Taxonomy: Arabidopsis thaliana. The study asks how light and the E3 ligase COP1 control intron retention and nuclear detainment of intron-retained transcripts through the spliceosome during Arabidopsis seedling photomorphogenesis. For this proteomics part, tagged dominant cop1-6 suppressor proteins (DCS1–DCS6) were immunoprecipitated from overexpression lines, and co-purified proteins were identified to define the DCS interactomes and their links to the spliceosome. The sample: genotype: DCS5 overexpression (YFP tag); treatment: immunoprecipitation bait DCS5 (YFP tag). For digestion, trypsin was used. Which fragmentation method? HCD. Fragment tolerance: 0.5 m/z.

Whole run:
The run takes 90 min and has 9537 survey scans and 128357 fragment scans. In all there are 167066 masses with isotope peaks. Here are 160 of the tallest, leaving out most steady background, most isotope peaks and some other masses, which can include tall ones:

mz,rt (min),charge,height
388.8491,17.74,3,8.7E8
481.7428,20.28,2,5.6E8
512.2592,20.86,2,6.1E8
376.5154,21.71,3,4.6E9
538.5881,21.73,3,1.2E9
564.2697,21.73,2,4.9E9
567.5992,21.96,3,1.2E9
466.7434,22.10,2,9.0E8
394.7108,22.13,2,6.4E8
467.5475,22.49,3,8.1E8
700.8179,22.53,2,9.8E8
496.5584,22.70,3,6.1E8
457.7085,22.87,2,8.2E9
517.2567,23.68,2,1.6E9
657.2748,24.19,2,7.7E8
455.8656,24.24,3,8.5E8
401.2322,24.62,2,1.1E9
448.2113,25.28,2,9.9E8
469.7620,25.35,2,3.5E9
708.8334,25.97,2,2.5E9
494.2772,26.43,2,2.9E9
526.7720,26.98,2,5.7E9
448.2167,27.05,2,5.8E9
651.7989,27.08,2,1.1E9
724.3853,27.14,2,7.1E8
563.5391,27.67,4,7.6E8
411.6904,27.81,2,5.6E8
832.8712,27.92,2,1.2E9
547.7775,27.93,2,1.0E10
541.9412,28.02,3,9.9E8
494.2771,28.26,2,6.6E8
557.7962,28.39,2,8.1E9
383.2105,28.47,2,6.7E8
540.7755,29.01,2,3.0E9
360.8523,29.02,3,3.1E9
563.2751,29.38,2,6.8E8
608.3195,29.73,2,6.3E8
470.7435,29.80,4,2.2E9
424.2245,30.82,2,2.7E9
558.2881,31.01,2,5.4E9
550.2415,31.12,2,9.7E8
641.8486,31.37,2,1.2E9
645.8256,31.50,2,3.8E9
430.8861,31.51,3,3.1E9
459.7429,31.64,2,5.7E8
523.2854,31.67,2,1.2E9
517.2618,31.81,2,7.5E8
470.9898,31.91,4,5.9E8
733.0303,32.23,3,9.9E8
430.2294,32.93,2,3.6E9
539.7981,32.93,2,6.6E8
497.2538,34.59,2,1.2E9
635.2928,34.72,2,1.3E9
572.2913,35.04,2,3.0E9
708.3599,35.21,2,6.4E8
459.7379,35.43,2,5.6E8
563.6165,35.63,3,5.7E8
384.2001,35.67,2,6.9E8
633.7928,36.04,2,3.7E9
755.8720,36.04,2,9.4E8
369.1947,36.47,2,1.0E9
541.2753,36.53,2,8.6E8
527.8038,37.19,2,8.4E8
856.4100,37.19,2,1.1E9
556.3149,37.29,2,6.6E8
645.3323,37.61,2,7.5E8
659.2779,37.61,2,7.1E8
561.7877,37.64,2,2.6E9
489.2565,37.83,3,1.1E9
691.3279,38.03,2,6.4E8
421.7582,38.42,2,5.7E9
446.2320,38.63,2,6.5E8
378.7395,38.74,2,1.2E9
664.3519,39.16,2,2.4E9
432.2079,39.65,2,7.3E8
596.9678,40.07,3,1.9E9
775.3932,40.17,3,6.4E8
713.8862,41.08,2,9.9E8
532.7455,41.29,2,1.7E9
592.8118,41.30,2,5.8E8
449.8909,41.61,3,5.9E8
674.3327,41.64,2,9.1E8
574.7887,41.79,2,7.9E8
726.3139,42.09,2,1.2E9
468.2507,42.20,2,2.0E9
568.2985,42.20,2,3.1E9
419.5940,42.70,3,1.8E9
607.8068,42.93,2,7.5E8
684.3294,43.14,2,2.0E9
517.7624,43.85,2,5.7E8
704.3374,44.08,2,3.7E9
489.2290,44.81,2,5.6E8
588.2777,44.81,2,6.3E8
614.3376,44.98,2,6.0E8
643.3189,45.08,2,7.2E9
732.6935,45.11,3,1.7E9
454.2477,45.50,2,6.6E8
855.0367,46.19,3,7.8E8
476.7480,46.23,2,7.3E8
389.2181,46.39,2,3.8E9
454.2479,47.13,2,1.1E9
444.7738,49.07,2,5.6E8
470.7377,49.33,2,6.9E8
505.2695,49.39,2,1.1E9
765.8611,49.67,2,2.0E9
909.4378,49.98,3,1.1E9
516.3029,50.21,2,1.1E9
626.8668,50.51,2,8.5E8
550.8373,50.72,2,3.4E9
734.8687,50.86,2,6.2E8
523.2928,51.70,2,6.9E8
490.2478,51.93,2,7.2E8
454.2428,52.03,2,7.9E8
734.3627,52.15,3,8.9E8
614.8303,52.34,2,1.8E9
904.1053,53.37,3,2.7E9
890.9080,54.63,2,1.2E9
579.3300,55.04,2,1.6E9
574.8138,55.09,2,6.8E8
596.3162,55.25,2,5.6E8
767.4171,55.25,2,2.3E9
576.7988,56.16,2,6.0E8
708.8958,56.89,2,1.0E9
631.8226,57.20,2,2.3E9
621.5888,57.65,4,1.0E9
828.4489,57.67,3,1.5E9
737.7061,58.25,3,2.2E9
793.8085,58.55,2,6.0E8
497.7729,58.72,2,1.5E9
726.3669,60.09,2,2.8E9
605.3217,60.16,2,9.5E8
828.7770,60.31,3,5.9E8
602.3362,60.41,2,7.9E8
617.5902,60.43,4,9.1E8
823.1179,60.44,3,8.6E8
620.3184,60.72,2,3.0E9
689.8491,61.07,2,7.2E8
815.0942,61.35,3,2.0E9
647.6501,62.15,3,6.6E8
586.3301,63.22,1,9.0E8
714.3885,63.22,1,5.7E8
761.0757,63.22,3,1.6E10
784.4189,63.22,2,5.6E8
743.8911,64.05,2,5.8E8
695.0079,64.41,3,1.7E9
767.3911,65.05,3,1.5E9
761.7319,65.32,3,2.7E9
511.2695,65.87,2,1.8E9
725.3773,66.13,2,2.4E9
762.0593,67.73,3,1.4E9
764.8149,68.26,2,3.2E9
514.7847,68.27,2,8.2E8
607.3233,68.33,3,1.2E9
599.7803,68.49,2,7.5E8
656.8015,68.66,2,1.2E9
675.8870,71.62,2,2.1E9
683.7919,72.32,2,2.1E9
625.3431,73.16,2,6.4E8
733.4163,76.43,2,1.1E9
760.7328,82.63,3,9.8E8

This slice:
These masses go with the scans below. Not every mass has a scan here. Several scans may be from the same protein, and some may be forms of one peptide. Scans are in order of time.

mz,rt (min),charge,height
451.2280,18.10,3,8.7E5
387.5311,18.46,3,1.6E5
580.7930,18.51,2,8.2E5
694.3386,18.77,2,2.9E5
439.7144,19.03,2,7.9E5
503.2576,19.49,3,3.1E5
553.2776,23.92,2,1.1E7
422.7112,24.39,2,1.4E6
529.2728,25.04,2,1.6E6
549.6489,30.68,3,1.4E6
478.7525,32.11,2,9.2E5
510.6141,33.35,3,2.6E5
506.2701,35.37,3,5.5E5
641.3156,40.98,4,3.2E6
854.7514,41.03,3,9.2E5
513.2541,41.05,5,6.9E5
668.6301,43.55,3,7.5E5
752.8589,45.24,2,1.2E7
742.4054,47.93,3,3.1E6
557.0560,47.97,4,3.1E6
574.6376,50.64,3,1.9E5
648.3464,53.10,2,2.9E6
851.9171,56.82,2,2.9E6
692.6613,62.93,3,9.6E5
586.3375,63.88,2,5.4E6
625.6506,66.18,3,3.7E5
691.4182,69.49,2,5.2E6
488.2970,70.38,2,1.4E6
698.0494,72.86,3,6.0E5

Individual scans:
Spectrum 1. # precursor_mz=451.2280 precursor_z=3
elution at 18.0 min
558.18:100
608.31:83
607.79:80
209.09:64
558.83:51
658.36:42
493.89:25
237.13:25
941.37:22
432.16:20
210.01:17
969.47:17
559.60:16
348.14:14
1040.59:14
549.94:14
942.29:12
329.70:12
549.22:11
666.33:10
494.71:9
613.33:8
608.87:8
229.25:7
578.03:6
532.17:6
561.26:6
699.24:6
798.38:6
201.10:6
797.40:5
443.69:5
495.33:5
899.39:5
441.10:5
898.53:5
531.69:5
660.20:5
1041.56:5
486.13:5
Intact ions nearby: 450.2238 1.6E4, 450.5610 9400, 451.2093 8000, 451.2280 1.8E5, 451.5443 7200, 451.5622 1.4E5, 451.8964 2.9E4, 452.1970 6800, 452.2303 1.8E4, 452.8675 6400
Peak identities: {"y4": 432.16, "y5": 561.26, "y6": 658.36, "y9^2": 493.89, "y10^2": 558.18, "y11^2": 608.31, "b2": 237.13, "b10^2": 531.69, "y7-17": 797.40, "y8-17": 898.53, "y9-17": 969.47, "y10-18^2": 549.22, "a2": 209.09, "y6^2 or y9^3": 329.70, "b3-18 or b6^2": 348.14}
ID: HVEATRPEAADR - 0.99
From: Peroxisomal membrane protein 11B (PEX11B, Q9STY0)

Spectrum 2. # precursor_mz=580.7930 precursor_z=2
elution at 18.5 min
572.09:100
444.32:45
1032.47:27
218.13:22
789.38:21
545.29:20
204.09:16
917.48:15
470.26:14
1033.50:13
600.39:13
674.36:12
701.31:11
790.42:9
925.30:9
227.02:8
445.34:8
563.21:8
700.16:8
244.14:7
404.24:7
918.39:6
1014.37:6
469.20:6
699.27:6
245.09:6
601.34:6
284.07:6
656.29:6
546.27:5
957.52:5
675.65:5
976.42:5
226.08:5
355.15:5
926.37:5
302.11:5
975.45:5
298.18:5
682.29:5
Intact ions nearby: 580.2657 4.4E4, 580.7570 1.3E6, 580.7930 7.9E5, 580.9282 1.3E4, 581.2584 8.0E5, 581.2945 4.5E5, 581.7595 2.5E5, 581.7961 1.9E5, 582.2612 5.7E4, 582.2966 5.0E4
Peak identities: {"y2": 204.09, "y4": 404.24, "y6": 600.39, "y7": 701.31, "y9": 917.48, "y10": 1032.47, "b2": 244.14, "b9": 957.52, "b2-18": 226.08, "b2-17": 227.02, "b9-18^2": 470.26, "p-18^2": 572.09, "y6 iso1": 601.34, "y9 iso1": 918.39, "y10 iso1": 1033.50}
ID: KDTDTPVAEGK - 0.99
From: Neurofilament protein-like protein (At3g05900, F4J9K9)

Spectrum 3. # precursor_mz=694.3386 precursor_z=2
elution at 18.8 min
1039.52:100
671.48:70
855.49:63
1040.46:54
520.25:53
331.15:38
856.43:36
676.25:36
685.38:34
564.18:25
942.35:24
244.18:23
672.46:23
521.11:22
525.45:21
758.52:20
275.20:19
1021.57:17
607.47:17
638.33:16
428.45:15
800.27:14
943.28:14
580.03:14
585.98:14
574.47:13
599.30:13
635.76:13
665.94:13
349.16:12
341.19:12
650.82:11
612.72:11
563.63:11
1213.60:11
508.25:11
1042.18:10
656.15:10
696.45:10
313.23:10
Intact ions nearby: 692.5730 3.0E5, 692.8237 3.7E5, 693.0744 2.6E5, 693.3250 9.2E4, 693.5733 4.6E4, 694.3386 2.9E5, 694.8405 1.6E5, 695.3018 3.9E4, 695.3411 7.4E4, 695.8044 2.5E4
Peak identities: {"y2": 275.20, "y5": 574.47, "y6": 671.48, "y7": 758.52, "y8": 855.49, "y8^2": 428.45, "y9": 942.35, "y10": 1039.52, "y10^2": 520.25, "y11^2": 564.18, "y12": 1213.60, "y12^2": 607.47, "y13^2": 650.82, "b4": 349.16, "y10-18": 1021.57, "b3-18": 244.18, "b4-18": 331.15, "p-18^2": 685.38, "y6 iso1": 672.46, "y8 iso1": 856.43, "y9 iso1": 943.28, "y10 iso1": 1040.46}
ID: SSSSPSPSPPSDKK - 0.99
From: Protein HIGH CHLOROPHYLL FLUORESCENCE PHENOTYPE 173, chloroplastic (HCF173, Q8W4D6)

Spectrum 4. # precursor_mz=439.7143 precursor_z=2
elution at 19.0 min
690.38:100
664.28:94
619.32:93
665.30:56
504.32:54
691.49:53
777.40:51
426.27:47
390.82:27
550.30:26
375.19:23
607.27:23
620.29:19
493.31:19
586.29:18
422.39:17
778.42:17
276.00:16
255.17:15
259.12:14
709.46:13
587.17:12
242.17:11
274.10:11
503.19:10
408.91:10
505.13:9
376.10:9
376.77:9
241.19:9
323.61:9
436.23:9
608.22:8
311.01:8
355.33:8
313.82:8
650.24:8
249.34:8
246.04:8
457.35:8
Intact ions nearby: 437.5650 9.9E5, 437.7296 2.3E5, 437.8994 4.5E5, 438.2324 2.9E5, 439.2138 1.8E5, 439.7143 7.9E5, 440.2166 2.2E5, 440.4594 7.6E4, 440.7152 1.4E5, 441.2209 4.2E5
Peak identities: {"y4": 504.32, "y5": 619.32, "y6": 690.38, "y7": 777.40, "y2-17": 259.12, "b3-18": 242.17, "b4 or y3": 375.19, "y4 iso1": 505.13, "y5 iso1": 620.29, "y6 iso1": 691.49, "y7 iso1": 778.42}
ID: TSADEVTR - 0.99
From: NADH dehydrogenase [ubiquinone] iron-sulfur protein 3 (NAD9, Q95748)

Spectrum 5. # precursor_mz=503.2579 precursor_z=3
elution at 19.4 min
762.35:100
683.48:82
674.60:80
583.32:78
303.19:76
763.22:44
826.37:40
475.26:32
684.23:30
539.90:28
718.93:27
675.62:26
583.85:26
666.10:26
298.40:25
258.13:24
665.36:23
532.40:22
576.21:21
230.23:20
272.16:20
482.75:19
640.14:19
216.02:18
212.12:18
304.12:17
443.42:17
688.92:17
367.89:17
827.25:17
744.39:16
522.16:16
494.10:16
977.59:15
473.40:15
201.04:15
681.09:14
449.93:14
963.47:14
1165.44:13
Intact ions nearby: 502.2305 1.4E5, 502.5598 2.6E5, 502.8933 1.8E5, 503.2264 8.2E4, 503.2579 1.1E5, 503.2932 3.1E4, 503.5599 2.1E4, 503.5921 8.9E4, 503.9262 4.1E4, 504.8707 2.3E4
Peak identities: {"y6": 665.36, "y7": 762.35, "y9": 977.59, "y10^2": 539.90, "y11": 1165.44, "y11^2": 583.32, "y12^2": 640.14, "y13^2": 683.48, "y14^2": 718.93, "b3": 230.23, "y2-18": 258.13, "y7-18": 744.39, "y13-18^2": 674.60, "b3-18": 212.12, "y7 iso1": 763.22}
ID: AASLSTSKPSSSQEK - 0.99
From: Transducin/WD40 repeat-like superfamily protein (At4g11270, Q9SUT4)

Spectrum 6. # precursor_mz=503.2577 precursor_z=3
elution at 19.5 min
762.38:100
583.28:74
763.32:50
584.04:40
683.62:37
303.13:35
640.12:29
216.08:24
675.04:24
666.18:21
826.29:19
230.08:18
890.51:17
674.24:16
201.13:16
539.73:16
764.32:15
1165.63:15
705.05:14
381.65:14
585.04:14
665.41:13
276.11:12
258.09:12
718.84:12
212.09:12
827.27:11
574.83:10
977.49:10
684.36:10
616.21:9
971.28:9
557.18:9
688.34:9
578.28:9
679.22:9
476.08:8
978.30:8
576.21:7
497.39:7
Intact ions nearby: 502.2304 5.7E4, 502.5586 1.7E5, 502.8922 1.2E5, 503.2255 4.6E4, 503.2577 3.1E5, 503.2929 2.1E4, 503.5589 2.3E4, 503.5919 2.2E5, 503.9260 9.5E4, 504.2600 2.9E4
Same precursor as scan 5 and at about the same time. Shared peaks include that scan's y7, y9, y10^2, y11, y11^2, y12^2, y13^2 and y14^2.
Peak identities: {"y2": 276.11, "y5": 578.28, "y6": 665.41, "y7": 762.38, "y7^2": 381.65, "y8": 890.51, "y9": 977.49, "y10^2": 539.73, "y11": 1165.63, "y11^2": 583.28, "y12^2": 640.12, "y13^2": 683.62, "y14^2": 718.84, "b3": 230.08, "y2-18": 258.09, "b3-18": 212.09, "p-18^3": 497.39, "y7 iso1": 763.32, "y9 iso1": 978.30}
ID: AASLSTSKPSSSQEK - 0.99
From: Transducin/WD40 repeat-like superfamily protein (At4g11270, Q9SUT4)

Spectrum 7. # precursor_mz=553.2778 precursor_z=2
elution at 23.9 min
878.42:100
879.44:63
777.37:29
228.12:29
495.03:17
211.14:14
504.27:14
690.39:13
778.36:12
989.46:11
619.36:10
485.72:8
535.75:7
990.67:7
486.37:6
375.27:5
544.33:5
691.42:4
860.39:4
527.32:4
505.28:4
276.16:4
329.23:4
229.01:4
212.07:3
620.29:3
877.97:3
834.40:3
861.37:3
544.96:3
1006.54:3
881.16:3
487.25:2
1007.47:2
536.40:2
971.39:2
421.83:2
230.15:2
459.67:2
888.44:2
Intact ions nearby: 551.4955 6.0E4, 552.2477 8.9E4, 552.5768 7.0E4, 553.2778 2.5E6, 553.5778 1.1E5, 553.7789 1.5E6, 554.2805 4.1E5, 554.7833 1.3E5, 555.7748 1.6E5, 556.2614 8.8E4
Compared with scan 4, this peptide measures about 227.13 Da heavier. Shared peaks include that scan's y4, y5, y6 and y7.
Peak identities: {"y2": 276.16, "y3": 375.27, "y4": 504.27, "y5": 619.36, "y6": 690.39, "y7": 777.37, "y8": 878.42, "y9": 1006.54, "b2": 228.12, "b3": 329.23, "y8-18": 860.39, "y9-17": 989.46, "y9-18^2": 495.03, "b2-17": 211.14, "p-18^2": 544.33, "y4 iso1": 505.28, "y5 iso1": 620.29, "y6 iso1": 691.42, "y7 iso1": 778.36, "y8 iso1": 879.44}
ID: VQTSADEVTR - 0.99
From: NADH dehydrogenase [ubiquinone] iron-sulfur protein 3 (NAD9, Q95748)

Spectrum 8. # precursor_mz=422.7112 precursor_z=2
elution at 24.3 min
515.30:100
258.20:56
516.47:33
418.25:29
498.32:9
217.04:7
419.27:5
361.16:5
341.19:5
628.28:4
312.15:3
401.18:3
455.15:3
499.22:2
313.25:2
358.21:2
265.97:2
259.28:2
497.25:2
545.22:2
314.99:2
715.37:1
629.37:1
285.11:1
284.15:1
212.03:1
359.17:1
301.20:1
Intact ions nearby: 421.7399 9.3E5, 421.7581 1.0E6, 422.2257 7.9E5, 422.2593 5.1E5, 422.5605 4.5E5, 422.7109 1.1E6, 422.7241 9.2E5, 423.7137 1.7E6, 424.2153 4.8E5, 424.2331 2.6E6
Peak identities: {"y3": 361.16, "y4": 418.25, "y5": 515.30, "y5^2": 258.20, "y6": 628.28, "b2": 217.04, "y4-17": 401.18, "y5-17": 498.32, "b3-18": 312.15, "y4 iso1": 419.27, "y5-17 iso1": 499.22, "y5 iso1": 516.47, "y6 iso1": 629.37}
ID: ESIPGGER - 0.99
From: Lipoyl synthase, mitochondrial (LIP1, Q9ZWT1)

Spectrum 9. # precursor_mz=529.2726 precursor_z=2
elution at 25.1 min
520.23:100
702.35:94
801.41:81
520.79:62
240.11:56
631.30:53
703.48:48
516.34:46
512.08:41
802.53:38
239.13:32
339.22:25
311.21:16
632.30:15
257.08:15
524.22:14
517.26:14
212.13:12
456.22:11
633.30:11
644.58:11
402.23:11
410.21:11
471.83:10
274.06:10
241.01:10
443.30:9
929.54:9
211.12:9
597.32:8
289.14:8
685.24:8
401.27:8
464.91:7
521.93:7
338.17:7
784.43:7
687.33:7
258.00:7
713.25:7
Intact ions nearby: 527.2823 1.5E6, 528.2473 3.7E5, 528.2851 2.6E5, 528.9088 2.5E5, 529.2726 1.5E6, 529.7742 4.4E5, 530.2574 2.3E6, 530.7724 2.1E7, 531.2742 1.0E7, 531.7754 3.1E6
Peak identities: {"y2": 289.14, "y3": 402.23, "y4": 516.34, "y5": 631.30, "y6": 702.35, "y7": 801.41, "y7^2": 401.27, "y8": 929.54, "b2": 257.08, "y6-17": 685.24, "y7-17": 784.43, "y8-18^2": 456.22, "b2-18": 239.13, "b2-17": 240.11, "b3-18": 338.17, "b3-17": 339.22, "b4-17": 410.21, "b5-18": 524.22, "p-18^2": 520.23, "y4 iso1": 517.26, "y5 iso1": 632.30, "y6 iso1": 703.48, "y7 iso1": 802.53}
ID: QQVADNLNR - 0.99
From: At1g06060 (At1g06060, Q9LNE1)

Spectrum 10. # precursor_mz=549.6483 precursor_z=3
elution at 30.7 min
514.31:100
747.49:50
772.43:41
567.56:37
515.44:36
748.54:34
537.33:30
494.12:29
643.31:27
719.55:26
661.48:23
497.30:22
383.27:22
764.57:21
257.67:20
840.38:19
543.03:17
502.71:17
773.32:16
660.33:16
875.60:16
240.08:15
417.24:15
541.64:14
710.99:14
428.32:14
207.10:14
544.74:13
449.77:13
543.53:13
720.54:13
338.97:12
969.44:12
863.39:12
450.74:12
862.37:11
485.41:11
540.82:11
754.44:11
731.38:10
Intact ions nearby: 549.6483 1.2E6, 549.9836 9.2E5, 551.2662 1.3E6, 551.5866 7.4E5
Peak identities: {"y4": 417.24, "y5": 514.31, "y5^2": 257.67, "y6": 643.31, "y7": 772.43, "y13^2": 710.99, "b3": 383.27, "b5": 537.33, "b7": 747.49, "b8": 875.60, "b9^2": 502.71, "b10^2": 567.56, "y5-17": 497.30, "y5 iso1": 515.44, "y7 iso1": 773.32}
ID: IIRPGPLKEEPGGQR - 0.99
From: Protein HIGH CHLOROPHYLL FLUORESCENCE PHENOTYPE 173, chloroplastic (HCF173, Q8W4D6)

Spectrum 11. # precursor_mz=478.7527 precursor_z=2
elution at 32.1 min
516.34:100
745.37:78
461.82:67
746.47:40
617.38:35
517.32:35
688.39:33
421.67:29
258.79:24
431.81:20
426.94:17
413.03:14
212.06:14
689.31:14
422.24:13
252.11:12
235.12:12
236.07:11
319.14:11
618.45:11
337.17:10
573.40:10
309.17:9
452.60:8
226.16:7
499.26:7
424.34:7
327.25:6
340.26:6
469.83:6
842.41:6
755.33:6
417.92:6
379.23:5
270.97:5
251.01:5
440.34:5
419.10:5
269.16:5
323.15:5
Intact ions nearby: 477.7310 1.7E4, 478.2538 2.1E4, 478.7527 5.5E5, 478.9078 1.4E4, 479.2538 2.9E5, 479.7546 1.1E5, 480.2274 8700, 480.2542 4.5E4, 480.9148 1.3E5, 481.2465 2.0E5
Peak identities: {"y4": 516.34, "y4^2": 258.79, "y5": 617.38, "y5^2": 309.17, "y6": 688.39, "y7": 745.37, "y8": 842.41, "y8^2": 421.67, "b2": 212.06, "b3": 269.16, "b4": 340.26, "y4-17": 499.26, "b3-18": 251.01, "b3-17": 252.11, "b4-17": 323.15, "b5-17": 424.34, "p-18^2": 469.83, "y4 iso1": 517.32, "y5 iso1": 618.45, "y6 iso1": 689.31, "y7 iso1": 746.47}
ID: NPGATPMIR - 0.99
From: Peroxisomal membrane protein 11B (PEX11B, Q9STY0)

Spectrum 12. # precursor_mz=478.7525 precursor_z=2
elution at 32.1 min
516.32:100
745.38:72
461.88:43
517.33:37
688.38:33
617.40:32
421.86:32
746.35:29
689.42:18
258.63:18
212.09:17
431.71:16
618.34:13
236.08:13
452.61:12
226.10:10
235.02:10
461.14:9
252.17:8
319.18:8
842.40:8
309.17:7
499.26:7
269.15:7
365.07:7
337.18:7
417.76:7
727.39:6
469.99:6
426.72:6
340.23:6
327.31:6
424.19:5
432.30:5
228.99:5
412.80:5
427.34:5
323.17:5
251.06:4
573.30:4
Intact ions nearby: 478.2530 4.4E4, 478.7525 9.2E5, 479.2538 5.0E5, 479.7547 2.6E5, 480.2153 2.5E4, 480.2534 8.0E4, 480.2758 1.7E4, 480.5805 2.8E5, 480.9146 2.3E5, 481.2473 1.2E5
Same precursor as scan 11 and at about the same time. Shared peaks include that scan's y4, y4^2, y5, y5^2, y6, y7, y8 and y8^2.
Peak identities: {"y4": 516.32, "y4^2": 258.63, "y5": 617.40, "y5^2": 309.17, "y6": 688.38, "y7": 745.38, "y8": 842.40, "y8^2": 421.86, "b2": 212.09, "b3": 269.15, "b4": 340.23, "y4-17": 499.26, "y7-18": 727.39, "b3-18": 251.06, "b3-17": 252.17, "b4-17": 323.17, "b5-17": 424.19, "y4 iso1": 517.33, "y5 iso1": 618.34, "y6 iso1": 689.42, "y7 iso1": 746.35}
ID: NPGATPMIR - 0.99
From: Peroxisomal membrane protein 11B (PEX11B, Q9STY0)

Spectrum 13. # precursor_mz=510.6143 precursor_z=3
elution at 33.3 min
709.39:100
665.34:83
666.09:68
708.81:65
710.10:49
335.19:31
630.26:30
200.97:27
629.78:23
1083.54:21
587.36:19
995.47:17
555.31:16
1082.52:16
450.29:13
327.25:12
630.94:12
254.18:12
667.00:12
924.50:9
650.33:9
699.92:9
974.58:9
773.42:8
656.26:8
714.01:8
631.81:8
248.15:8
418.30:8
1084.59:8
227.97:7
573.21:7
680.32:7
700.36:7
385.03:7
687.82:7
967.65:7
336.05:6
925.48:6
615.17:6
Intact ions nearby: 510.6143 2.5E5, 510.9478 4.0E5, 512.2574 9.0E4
Peak identities: {"y2": 248.15, "y3": 335.19, "y4": 450.29, "y6": 650.33, "y9": 974.58, "y12^2": 630.26, "y13^2": 665.34, "y14^2": 708.81, "b7^2": 327.25, "y13-18^2": 656.26, "y14-18^2": 699.92, "b3-18": 254.18, "b2 or b5^2": 200.97}
ID: LSAGARPNLVTDSTK - 0.99
From: Calmodulin-binding transcription activator 6 (CAMTA6, Q9LSP8)

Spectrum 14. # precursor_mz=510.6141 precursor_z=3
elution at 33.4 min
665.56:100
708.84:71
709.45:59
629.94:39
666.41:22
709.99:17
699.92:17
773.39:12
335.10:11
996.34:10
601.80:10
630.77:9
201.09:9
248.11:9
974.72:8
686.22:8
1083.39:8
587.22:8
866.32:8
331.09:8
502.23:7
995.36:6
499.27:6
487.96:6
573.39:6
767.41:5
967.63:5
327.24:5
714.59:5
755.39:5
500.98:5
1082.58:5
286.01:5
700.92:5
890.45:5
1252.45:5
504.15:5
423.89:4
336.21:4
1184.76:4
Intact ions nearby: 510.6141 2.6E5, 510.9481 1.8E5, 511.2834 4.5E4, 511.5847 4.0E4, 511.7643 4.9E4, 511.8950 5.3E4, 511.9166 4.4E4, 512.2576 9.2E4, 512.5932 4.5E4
Same precursor as scan 13 and at about the same time. Recurring here: scan 13's b7^2, y2, y3, y9, y12^2, y13^2 and y14^2.
Peak identities: {"y2": 248.11, "y3": 335.10, "y9": 974.72, "y9^2": 487.96, "y11^2": 601.80, "y12^2": 629.94, "y13^2": 665.56, "y14^2": 708.84, "b2": 201.09, "b7^2": 327.24, "b8": 767.41, "y14-18^2": 699.92}
ID: LSAGARPNLVTDSTK - 0.99
From: Calmodulin-binding transcription activator 6 (CAMTA6, Q9LSP8)

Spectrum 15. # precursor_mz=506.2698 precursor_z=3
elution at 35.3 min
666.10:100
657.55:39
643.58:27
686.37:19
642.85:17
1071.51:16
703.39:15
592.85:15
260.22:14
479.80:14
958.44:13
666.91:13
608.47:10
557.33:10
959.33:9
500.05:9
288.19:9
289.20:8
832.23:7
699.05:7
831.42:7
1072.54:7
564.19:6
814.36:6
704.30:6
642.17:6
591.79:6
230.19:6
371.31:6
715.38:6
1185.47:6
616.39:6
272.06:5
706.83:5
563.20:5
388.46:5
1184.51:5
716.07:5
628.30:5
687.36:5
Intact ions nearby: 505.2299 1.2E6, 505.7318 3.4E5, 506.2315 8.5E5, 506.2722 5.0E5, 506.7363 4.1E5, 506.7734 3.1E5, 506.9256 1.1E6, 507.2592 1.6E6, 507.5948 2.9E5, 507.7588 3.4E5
Peak identities: {"y2": 260.22, "y5": 616.39, "y6": 703.39, "y7": 831.42, "y10^2": 608.47, "y11^2": 666.10, "y12^2": 715.38, "b5": 557.33, "b6": 686.37, "b7": 814.36, "b6 iso1": 687.36, "y6 iso1": 704.30}
ID: SVDRVEQSNELLK - 0.99
From: Small ribosomal subunit protein mS81 (rPPR8) (At5g15980, Q8LPF1)

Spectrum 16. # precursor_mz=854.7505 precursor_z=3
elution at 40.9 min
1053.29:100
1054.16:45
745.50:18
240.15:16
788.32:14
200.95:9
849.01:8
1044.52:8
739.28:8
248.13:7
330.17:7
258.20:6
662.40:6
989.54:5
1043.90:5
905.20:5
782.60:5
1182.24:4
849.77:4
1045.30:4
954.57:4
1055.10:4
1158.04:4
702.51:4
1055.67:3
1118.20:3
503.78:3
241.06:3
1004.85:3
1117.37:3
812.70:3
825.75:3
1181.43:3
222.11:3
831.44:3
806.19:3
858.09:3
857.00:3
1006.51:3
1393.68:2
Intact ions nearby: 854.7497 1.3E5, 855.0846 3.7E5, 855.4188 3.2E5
Peak identities: {"y2": 248.13, "y5": 662.40, "y8": 1006.51, "y8^2": 503.78, "y11": 1393.68, "y18^2": 1053.29, "y18^3": 702.51, "y19^3": 745.50, "y20^2": 1181.43, "y20^3": 788.32, "b2": 200.95, "b3": 330.17, "b20^2": 1158.04, "y8-17": 989.54, "y19-18^3": 739.28, "p-18^3": 849.01}
ID: AEEKPTVESVVEEETKDREETK - 0.90
From: Neurofilament protein-like protein (At3g05900, F4J9K9)

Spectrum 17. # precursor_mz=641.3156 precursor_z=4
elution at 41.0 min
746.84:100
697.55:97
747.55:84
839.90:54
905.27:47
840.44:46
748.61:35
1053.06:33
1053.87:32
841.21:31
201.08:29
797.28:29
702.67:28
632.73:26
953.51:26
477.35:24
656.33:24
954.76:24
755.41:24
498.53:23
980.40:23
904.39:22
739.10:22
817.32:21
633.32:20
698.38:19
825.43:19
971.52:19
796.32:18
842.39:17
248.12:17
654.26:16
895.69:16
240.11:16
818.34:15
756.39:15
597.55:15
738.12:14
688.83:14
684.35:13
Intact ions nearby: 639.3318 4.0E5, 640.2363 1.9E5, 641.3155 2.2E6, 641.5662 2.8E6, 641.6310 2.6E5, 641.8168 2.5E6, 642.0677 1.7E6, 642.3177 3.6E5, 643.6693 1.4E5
Same neutral mass as scan 16, in a different charge state and at about the same time. Shared peaks include scan 16's b2, y2, y18^2 and y18^3.
Peak identities: {"y2": 248.12, "y7": 905.27, "y10^2": 632.73, "y11^2": 697.55, "y12^2": 746.84, "y12^3": 498.53, "y13^2": 796.32, "y14^2": 839.90, "y15^2": 904.39, "y18^2": 1053.06, "y18^3": 702.67, "b2": 201.08, "b6": 656.33, "b7": 755.41, "b9": 971.52, "b9-18": 953.51}
ID: AEEKPTVESVVEEETKDREETK - 0.99
From: Neurofilament protein-like protein (At3g05900, F4J9K9)

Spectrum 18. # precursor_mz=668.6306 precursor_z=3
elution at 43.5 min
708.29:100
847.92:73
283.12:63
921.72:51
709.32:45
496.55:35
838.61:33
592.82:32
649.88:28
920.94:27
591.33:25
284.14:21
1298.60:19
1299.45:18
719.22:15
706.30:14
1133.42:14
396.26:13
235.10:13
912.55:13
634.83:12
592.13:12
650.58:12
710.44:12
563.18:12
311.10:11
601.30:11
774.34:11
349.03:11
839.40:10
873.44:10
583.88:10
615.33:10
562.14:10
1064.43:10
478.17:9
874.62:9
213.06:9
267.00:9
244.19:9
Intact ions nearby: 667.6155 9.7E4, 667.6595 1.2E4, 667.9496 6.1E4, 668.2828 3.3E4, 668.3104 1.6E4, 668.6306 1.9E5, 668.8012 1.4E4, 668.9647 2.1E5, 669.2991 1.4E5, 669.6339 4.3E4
Peak identities: {"y3": 349.03, "y4": 496.55, "y6": 708.29, "y9": 1064.43, "y10^2": 601.30, "y11": 1298.60, "y11^2": 649.88, "b2": 311.10, "b5": 706.30, "y2-18": 244.19, "y4-18": 478.17, "y14-18^2": 838.61, "a2": 283.12, "y6 iso1": 709.32, "y11 iso1": 1299.45}
ID: YFEEHPHENIPDFSDK - 0.99
From: Aminopeptidase (Q9LT83)

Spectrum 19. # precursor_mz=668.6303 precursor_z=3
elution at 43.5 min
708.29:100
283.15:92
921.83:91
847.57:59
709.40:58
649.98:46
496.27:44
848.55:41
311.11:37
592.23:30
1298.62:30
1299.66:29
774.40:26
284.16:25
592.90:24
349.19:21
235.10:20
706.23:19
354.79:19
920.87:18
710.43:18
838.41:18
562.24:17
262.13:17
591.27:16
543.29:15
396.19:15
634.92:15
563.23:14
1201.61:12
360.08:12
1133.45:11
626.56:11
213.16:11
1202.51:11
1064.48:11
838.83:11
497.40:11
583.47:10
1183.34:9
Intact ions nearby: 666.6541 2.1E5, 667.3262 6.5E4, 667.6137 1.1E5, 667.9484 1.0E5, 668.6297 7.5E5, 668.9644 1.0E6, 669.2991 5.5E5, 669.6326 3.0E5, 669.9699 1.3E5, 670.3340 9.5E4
The same precursor as scan 18 and at about the same time. The peaks in common include that scan's b2, b5, y3, y4, y6, y9, y11 and y11^2.
Peak identities: {"y2": 262.13, "y3": 349.19, "y4": 496.27, "y6": 708.29, "y6^2": 354.79, "y9": 1064.48, "y10": 1201.61, "y11": 1298.62, "y11^2": 649.98, "y14^2": 847.57, "b2": 311.11, "b5": 706.23, "b9": 1183.34, "b9^2": 592.23, "y14-18^2": 838.41, "b9-18^2": 583.47, "a2": 283.15, "y4 iso1": 497.40, "y6 iso1": 709.40, "y10 iso1": 1202.51, "y11 iso1": 1299.66}
ID: YFEEHPHENIPDFSDK - 0.99
From: Aminopeptidase (Q9LT83)

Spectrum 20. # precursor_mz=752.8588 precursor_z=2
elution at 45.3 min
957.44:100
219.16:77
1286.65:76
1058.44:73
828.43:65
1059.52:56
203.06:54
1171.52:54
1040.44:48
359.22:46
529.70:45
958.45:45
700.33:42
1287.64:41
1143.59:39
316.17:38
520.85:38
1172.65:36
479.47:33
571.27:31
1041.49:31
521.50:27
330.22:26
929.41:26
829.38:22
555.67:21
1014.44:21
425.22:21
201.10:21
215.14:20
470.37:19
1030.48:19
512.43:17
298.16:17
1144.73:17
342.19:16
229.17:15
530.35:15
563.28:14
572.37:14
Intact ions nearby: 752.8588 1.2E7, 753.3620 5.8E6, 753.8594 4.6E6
Peak identities: {"y2": 219.16, "b2": 203.06, "b3": 359.22, "b5": 571.27, "b6": 700.33, "b7": 828.43, "b8": 957.44, "b8^2": 479.47, "b9": 1058.44, "b10": 1171.52, "b11": 1286.65, "y2-18": 201.10, "y3-18": 316.17, "b3-17": 342.19, "b8-18^2": 470.37, "b9-18": 1040.44, "a8": 929.41, "a9": 1030.48, "b5 iso1": 572.37, "b7 iso1": 829.38, "b8 iso1": 958.45, "b9-18 iso1": 1041.49, "b9 iso1": 1059.52, "b10 iso1": 1172.65, "b11 iso1": 1287.64}
ID: TTRPDEQETLDSL - 0.99
From: Protein HIGH CHLOROPHYLL FLUORESCENCE PHENOTYPE 173, chloroplastic (HCF173, Q8W4D6)

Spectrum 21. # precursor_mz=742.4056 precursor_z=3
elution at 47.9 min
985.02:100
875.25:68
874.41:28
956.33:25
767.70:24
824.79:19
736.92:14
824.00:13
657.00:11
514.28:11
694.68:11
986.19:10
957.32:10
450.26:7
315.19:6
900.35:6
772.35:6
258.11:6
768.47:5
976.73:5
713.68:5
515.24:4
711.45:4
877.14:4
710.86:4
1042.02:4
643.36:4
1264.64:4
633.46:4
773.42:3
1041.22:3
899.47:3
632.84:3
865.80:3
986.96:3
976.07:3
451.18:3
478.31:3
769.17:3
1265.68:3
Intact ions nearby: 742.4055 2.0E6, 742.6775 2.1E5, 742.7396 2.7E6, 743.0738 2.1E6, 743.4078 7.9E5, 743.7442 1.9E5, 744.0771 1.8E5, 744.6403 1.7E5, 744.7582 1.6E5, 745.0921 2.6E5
Relative to scan 10, the neutral mass is about 578.27 Da heavier. The peaks in common include that scan's y5, y6, y7 and y13^2.
Peak identities: {"y5": 514.28, "y6": 643.36, "y7": 772.35, "y8": 900.35, "y12": 1264.64, "y12^2": 632.84, "y13^2": 710.86, "y14^2": 767.70, "y15^2": 824.00, "y16^2": 874.41, "y17^2": 956.33, "y18^2": 985.02, "y18^3": 657.00, "y19^2": 1041.22, "y19^3": 694.68, "b3": 258.11, "b4": 315.19, "b5": 478.31, "a5": 450.26, "y5 iso1": 515.24, "y7 iso1": 773.42, "y12 iso1": 1265.68}
ID: SGLGYTIIRPGPLKEEPGGQR - 0.99
From: Protein HIGH CHLOROPHYLL FLUORESCENCE PHENOTYPE 173, chloroplastic (HCF173, Q8W4D6)

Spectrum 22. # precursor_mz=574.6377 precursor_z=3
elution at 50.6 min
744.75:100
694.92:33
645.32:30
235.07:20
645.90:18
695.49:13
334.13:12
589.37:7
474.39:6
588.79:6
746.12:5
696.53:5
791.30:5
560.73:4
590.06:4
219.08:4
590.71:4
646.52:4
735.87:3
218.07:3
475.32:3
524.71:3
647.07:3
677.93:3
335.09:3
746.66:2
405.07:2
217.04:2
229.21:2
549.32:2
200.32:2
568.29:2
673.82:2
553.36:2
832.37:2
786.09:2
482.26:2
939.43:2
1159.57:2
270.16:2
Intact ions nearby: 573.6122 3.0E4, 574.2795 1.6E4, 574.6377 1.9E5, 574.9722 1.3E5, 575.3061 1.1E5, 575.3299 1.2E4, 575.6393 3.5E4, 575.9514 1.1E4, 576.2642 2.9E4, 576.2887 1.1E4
Peak identities: {"y5": 549.32, "y7": 791.30, "y11^2": 588.79, "y12^2": 645.32, "y13^2": 694.92, "y14^2": 744.75, "b2": 235.07, "b3": 334.13, "y2-17": 229.21}
ID: SM[Oxidation]VVIGGDREIGFVAR - 0.99
From: Protein AUXIN RESPONSE 4 (AXR4, Q9FZ33)

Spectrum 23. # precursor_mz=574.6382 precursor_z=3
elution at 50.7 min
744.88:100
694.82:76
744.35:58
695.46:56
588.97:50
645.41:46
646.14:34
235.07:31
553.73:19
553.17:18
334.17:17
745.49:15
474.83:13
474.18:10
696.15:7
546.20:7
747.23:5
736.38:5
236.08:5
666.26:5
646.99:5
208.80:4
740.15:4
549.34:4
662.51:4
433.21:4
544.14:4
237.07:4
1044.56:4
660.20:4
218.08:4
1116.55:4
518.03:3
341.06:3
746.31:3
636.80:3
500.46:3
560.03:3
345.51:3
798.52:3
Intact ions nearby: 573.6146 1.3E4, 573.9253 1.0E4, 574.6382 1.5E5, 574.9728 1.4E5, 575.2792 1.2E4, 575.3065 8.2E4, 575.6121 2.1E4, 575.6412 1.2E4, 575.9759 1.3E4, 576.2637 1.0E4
The same precursor as scan 22 and at about the same time. Shared peaks include that scan's b2, b3, y5, y11^2, y12^2, y13^2 and y14^2.
Peak identities: {"y5": 549.34, "y6": 662.51, "y8^2": 474.18, "y11^2": 588.97, "y12^2": 645.41, "y13^2": 694.82, "y14^2": 744.88, "b2": 235.07, "b3": 334.17, "b4": 433.21, "b5": 546.20, "y9-18": 1044.56}
ID: SM[Oxidation]VVIGGDREIGFVAR - 0.99
From: Protein AUXIN RESPONSE 4 (AXR4, Q9FZ33)

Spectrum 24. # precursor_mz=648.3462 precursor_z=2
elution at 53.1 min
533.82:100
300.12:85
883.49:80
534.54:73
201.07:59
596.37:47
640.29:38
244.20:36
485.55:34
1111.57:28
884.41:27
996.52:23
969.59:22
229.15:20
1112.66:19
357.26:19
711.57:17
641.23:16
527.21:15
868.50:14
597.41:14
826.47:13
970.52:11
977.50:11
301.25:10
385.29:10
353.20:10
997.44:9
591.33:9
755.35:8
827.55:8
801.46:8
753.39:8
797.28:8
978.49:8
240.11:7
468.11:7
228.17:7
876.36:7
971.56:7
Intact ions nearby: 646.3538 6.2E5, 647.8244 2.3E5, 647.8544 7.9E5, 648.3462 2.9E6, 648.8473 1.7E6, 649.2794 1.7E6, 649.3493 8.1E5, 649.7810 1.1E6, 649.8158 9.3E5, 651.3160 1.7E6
Peak identities: {"y2": 244.20, "y3": 357.26, "y6": 596.37, "y7": 711.57, "y8": 826.47, "y9": 883.49, "y10": 996.52, "y11": 1111.57, "b3": 300.12, "b8": 797.28, "b9": 868.50, "a4": 385.29, "p-17^2": 640.29, "y6 iso1": 597.41, "y8 iso1": 827.55, "y9 iso1": 884.41, "y10 iso1": 997.44, "y11 iso1": 1112.66}
ID: ALDIGDDPAALPK - 0.99
From: Ras-related protein RABA1f (RABA1F, Q9FJH0)

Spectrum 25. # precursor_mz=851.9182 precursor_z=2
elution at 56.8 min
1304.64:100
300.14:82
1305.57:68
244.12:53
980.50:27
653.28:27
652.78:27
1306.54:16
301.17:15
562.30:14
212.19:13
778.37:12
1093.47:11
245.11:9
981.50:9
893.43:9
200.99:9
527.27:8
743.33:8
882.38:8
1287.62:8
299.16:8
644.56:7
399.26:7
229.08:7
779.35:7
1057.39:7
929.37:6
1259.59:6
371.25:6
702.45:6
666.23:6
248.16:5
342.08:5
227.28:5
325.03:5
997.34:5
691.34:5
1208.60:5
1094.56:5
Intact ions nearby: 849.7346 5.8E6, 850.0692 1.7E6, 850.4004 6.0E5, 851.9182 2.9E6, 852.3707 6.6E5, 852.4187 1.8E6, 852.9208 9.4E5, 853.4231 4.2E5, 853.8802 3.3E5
Peak identities: nothing assigned
ID: unknown

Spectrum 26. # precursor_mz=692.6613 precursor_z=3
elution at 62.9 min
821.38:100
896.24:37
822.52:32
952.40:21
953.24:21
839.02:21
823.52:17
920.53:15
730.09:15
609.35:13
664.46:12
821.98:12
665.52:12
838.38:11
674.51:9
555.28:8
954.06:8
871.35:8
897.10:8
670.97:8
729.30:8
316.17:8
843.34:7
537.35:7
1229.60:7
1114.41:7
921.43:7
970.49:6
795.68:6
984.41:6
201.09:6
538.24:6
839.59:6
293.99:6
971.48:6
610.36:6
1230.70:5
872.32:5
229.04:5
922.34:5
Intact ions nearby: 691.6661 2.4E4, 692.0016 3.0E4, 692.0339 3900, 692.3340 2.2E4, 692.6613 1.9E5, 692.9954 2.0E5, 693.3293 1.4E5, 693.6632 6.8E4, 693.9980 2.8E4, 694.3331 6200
Peak identities: {"y5": 609.35, "y7": 821.38, "y8": 920.53, "y10": 1114.41, "y11": 1229.60, "y13^2": 729.30, "y15^2": 838.38, "y16^2": 896.24, "y17^2": 952.40, "y12-18^2": 670.97, "y5 iso1": 610.36, "y8 iso1": 921.43, "y11 iso1": 1230.70}
ID: TALDSMVEDGHVPDSSLFR - 0.99
From: Large ribosomal subunit protein mL102 (rPPR5) (At2g37230, Q9ZUU3)

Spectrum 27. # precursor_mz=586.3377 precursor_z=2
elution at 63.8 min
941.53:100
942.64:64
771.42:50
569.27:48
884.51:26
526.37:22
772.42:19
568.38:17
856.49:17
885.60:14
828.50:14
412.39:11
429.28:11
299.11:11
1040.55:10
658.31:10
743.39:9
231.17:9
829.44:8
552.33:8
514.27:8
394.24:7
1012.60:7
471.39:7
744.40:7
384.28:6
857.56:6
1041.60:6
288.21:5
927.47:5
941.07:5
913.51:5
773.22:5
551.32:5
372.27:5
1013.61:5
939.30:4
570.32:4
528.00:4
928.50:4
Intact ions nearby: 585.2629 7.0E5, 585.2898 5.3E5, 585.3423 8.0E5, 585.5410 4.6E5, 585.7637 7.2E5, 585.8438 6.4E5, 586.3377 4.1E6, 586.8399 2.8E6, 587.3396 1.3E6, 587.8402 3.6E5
Peak identities: {"y2": 231.17, "y3": 288.21, "b6": 658.31, "b7": 771.42, "b8": 884.51, "b9": 941.53, "b9^2": 471.39, "b10": 1040.55, "y4-17": 384.28, "a7": 743.39, "a8": 856.49, "a9": 913.51, "a10": 1012.60, "b7 iso1": 772.42, "b8 iso1": 885.60, "b9 iso1": 942.64}
ID: LREDGSLIGVL - 0.99
From: Carbamoyl phosphate synthase small chain, chloroplastic (CARA, Q9LVW7)

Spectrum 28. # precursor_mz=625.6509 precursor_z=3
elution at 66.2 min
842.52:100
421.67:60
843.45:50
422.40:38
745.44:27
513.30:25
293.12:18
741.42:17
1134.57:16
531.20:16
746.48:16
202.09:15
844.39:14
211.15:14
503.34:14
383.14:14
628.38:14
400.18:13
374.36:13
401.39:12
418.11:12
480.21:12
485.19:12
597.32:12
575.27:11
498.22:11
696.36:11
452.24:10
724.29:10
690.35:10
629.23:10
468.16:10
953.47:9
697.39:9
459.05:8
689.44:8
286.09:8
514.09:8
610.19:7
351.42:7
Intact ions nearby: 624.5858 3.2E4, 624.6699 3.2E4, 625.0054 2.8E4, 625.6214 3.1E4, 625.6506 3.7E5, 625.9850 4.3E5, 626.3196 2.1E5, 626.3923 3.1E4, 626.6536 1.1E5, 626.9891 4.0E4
Peak identities: {"y5": 575.27, "y7": 745.44, "y8": 842.52, "y8^2": 421.67, "y10": 1134.57, "b2": 202.09, "b4": 418.11, "b5": 531.20, "b6": 628.38, "b7": 741.42, "y9-18": 953.47, "b4-18": 400.18, "b5-18": 513.30, "b6-18": 610.19, "b7-17": 724.29, "y7 iso1": 746.48, "y8 iso1": 843.45}
ID: NSDTLPIYEPGLDDVVK - 0.99
From: UDP-glucose 6-dehydrogenase 2 (UGD2, Q9LIA8)

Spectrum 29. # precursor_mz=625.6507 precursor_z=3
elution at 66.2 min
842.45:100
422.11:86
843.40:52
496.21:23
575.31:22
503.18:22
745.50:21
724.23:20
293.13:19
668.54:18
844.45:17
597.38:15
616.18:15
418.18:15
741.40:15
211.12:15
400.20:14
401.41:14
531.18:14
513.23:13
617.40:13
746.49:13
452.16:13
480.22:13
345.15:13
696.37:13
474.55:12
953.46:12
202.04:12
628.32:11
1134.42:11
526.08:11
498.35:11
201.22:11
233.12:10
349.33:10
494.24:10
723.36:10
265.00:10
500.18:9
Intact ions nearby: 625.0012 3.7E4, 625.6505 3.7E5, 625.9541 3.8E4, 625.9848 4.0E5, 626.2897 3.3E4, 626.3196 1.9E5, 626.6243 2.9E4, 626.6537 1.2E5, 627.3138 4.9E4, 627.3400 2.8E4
The same precursor as scan 28 and at about the same time. Recurring here: that scan's b4, b5, b6, b7, y5, y7, y8 and y8^2.
Peak identities: {"y5": 575.31, "y7": 745.50, "y8": 842.45, "y8^2": 422.11, "b2": 202.04, "b4": 418.18, "b5": 531.18, "b6": 628.32, "b7": 741.40, "y9-18": 953.46, "b4-18": 400.20, "b5-18": 513.23, "b7-18": 723.36, "y3 or y6^2": 345.15, "y8 iso1": 843.40}
ID: NSDTLPIYEPGLDDVVK - 0.99
From: UDP-glucose 6-dehydrogenase 2 (UGD2, Q9LIA8)

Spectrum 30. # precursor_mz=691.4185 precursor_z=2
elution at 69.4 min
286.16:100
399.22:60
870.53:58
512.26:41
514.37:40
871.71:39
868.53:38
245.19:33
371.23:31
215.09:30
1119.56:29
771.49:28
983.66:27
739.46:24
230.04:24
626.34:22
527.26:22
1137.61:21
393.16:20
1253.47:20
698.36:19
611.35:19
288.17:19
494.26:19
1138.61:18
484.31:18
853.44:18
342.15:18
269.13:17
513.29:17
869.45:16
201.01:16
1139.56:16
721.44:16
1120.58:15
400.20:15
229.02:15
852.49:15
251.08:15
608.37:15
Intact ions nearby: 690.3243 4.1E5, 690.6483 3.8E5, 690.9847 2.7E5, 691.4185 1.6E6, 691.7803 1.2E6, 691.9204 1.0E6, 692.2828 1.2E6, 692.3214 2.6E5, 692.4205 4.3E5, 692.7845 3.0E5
Peak identities: {"y2": 245.19, "y5": 514.37, "y7": 771.49, "y8": 870.53, "y9": 983.66, "b3": 286.16, "b4": 399.22, "b5": 512.26, "b6": 611.35, "b7": 739.46, "b8": 868.53, "b11": 1137.61, "y8-18": 852.49, "y8-17": 853.44, "b3-17": 269.13, "b5-18": 494.26, "b7-18": 721.44, "b11-18": 1119.56, "a4": 371.23, "a5": 484.31, "b4 iso1": 400.20, "b5 iso1": 513.29, "b8 iso1": 869.45, "y8 iso1": 871.71, "b11 iso1": 1138.61}
ID: AVDLIVKEPATLL - 0.99
From: 2-isopropylmalate synthase 1, chloroplastic (IPMS1, Q9LPR4) (or a close relative)

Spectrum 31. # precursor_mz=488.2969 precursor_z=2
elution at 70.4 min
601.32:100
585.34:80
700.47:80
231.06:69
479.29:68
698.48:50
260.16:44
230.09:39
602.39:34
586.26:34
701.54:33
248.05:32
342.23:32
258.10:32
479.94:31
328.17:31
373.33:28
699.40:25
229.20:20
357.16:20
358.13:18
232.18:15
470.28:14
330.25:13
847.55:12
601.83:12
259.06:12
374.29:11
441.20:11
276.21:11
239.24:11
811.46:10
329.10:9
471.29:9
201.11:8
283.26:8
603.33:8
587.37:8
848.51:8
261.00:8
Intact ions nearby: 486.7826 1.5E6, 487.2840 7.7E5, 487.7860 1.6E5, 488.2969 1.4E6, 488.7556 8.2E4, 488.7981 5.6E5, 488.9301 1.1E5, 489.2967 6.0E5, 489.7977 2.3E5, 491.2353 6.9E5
Peak identities: {"y2": 260.16, "y3": 373.33, "y5": 601.32, "y6": 700.47, "y7": 847.55, "b2": 276.21, "b5": 603.33, "b2-18": 258.10, "b3-18": 357.16, "b5-18": 585.34, "b7-18": 811.46, "a2": 248.05, "b4-18 or y4-18": 470.28, "p-18^2": 479.29, "b5-18 iso1": 586.26, "y6 iso1": 701.54, "y7 iso1": 848.51}
ID: QFVLDLLK - 0.99
From: Large ribosomal subunit protein uL22z (RPL17A, Q93VI3) (or a close relative)

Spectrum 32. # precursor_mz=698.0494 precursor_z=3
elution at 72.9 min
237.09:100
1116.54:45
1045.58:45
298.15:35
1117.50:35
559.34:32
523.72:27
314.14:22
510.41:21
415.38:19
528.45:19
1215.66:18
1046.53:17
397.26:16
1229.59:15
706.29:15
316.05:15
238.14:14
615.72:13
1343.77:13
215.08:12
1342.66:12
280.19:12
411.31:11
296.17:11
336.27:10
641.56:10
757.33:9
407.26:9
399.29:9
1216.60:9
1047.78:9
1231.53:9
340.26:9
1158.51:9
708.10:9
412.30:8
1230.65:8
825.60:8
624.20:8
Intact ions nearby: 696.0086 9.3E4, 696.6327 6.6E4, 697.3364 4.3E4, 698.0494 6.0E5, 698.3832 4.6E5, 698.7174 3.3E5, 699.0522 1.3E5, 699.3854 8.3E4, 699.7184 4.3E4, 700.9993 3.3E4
Peak identities: nothing assigned
ID: no peptide assigned

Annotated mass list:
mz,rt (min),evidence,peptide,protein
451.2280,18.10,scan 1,HVEATRPEAADR,PEX11B
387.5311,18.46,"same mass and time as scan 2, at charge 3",KDTDTPVAEGK,Neurofilament protein-like protein (F4J9K9)
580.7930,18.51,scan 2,KDTDTPVAEGK,Neurofilament protein-like protein (F4J9K9)
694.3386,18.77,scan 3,SSSSPSPSPPSDKK,HCF173
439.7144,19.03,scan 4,TSADEVTR,NAD9
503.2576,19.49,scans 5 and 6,AASLSTSKPSSSQEK,Transducin/WD40 repeat-like superfamily protein (Q9SUT4)
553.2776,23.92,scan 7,VQTSADEVTR,NAD9
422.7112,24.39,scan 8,ESIPGGER,LIP1
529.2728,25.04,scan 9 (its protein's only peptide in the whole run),QQVADNLNR,At1g06060 (Q9LNE1) (rests on one peptide)
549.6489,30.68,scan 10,IIRPGPLKEEPGGQR,HCF173
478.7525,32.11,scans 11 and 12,NPGATPMIR,PEX11B
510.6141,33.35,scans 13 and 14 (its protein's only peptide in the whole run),LSAGARPNLVTDSTK,CAMTA6 (rests on one peptide)
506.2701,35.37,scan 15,SVDRVEQSNELLK,At5g15980
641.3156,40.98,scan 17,AEEKPTVESVVEEETKDREETK,Neurofilament protein-like protein (F4J9K9)
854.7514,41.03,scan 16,AEEKPTVESVVEEETKDREETK,Neurofilament protein-like protein (F4J9K9)
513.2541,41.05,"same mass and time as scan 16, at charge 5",AEEKPTVESVVEEETKDREETK,Neurofilament protein-like protein (F4J9K9)
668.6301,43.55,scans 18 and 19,YFEEHPHENIPDFSDK,Aminopeptidase (Q9LT83)
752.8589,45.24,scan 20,TTRPDEQETLDSL,HCF173
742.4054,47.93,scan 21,SGLGYTIIRPGPLKEEPGGQR,HCF173
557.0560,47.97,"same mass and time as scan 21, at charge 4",SGLGYTIIRPGPLKEEPGGQR,HCF173
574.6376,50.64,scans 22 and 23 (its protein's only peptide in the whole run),SM[Oxidation]VVIGGDREIGFVAR,AXR4 (rests on one peptide)
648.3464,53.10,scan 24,ALDIGDDPAALPK,RABA1F
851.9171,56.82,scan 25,unassigned,-
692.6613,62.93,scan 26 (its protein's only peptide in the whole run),TALDSMVEDGHVPDSSLFR,At2g37230 (rests on one peptide)
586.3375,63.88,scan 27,LREDGSLIGVL,CARA
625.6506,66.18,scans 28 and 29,NSDTLPIYEPGLDDVVK,UGD2
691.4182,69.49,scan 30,AVDLIVKEPATLL,IPMS1 (or a close relative)
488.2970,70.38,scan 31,QFVLDLLK,RPL17A (or a close relative)
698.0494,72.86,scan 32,unassigned,-

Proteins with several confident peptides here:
- Scans 1, 11 and 12: 2 peptides of Peroxisomal membrane protein 11B (PEX11B, Q9STY0). These scans cover residues 36-47 and 77-85 of its 227 residues.
- Scans 2, 16 and 17: 2 peptides of Neurofilament protein-like protein (At3g05900, F4J9K9). These scans cover residues 179-200 and 560-570 of its 673 residues.
- Scans 3, 10, 20 and 21: 4 peptides of Protein HIGH CHLOROPHYLL FLUORESCENCE PHENOTYPE 173, chloroplastic (HCF173, Q8W4D6). These scans cover residues 48-61, 133-145 and 501-521 of its 598 residues.
- Scans 4 and 7: 2 peptides of NADH dehydrogenase [ubiquinone] iron-sulfur protein 3 (NAD9, Q95748). These scans cover residues 88-97 of its 190 residues.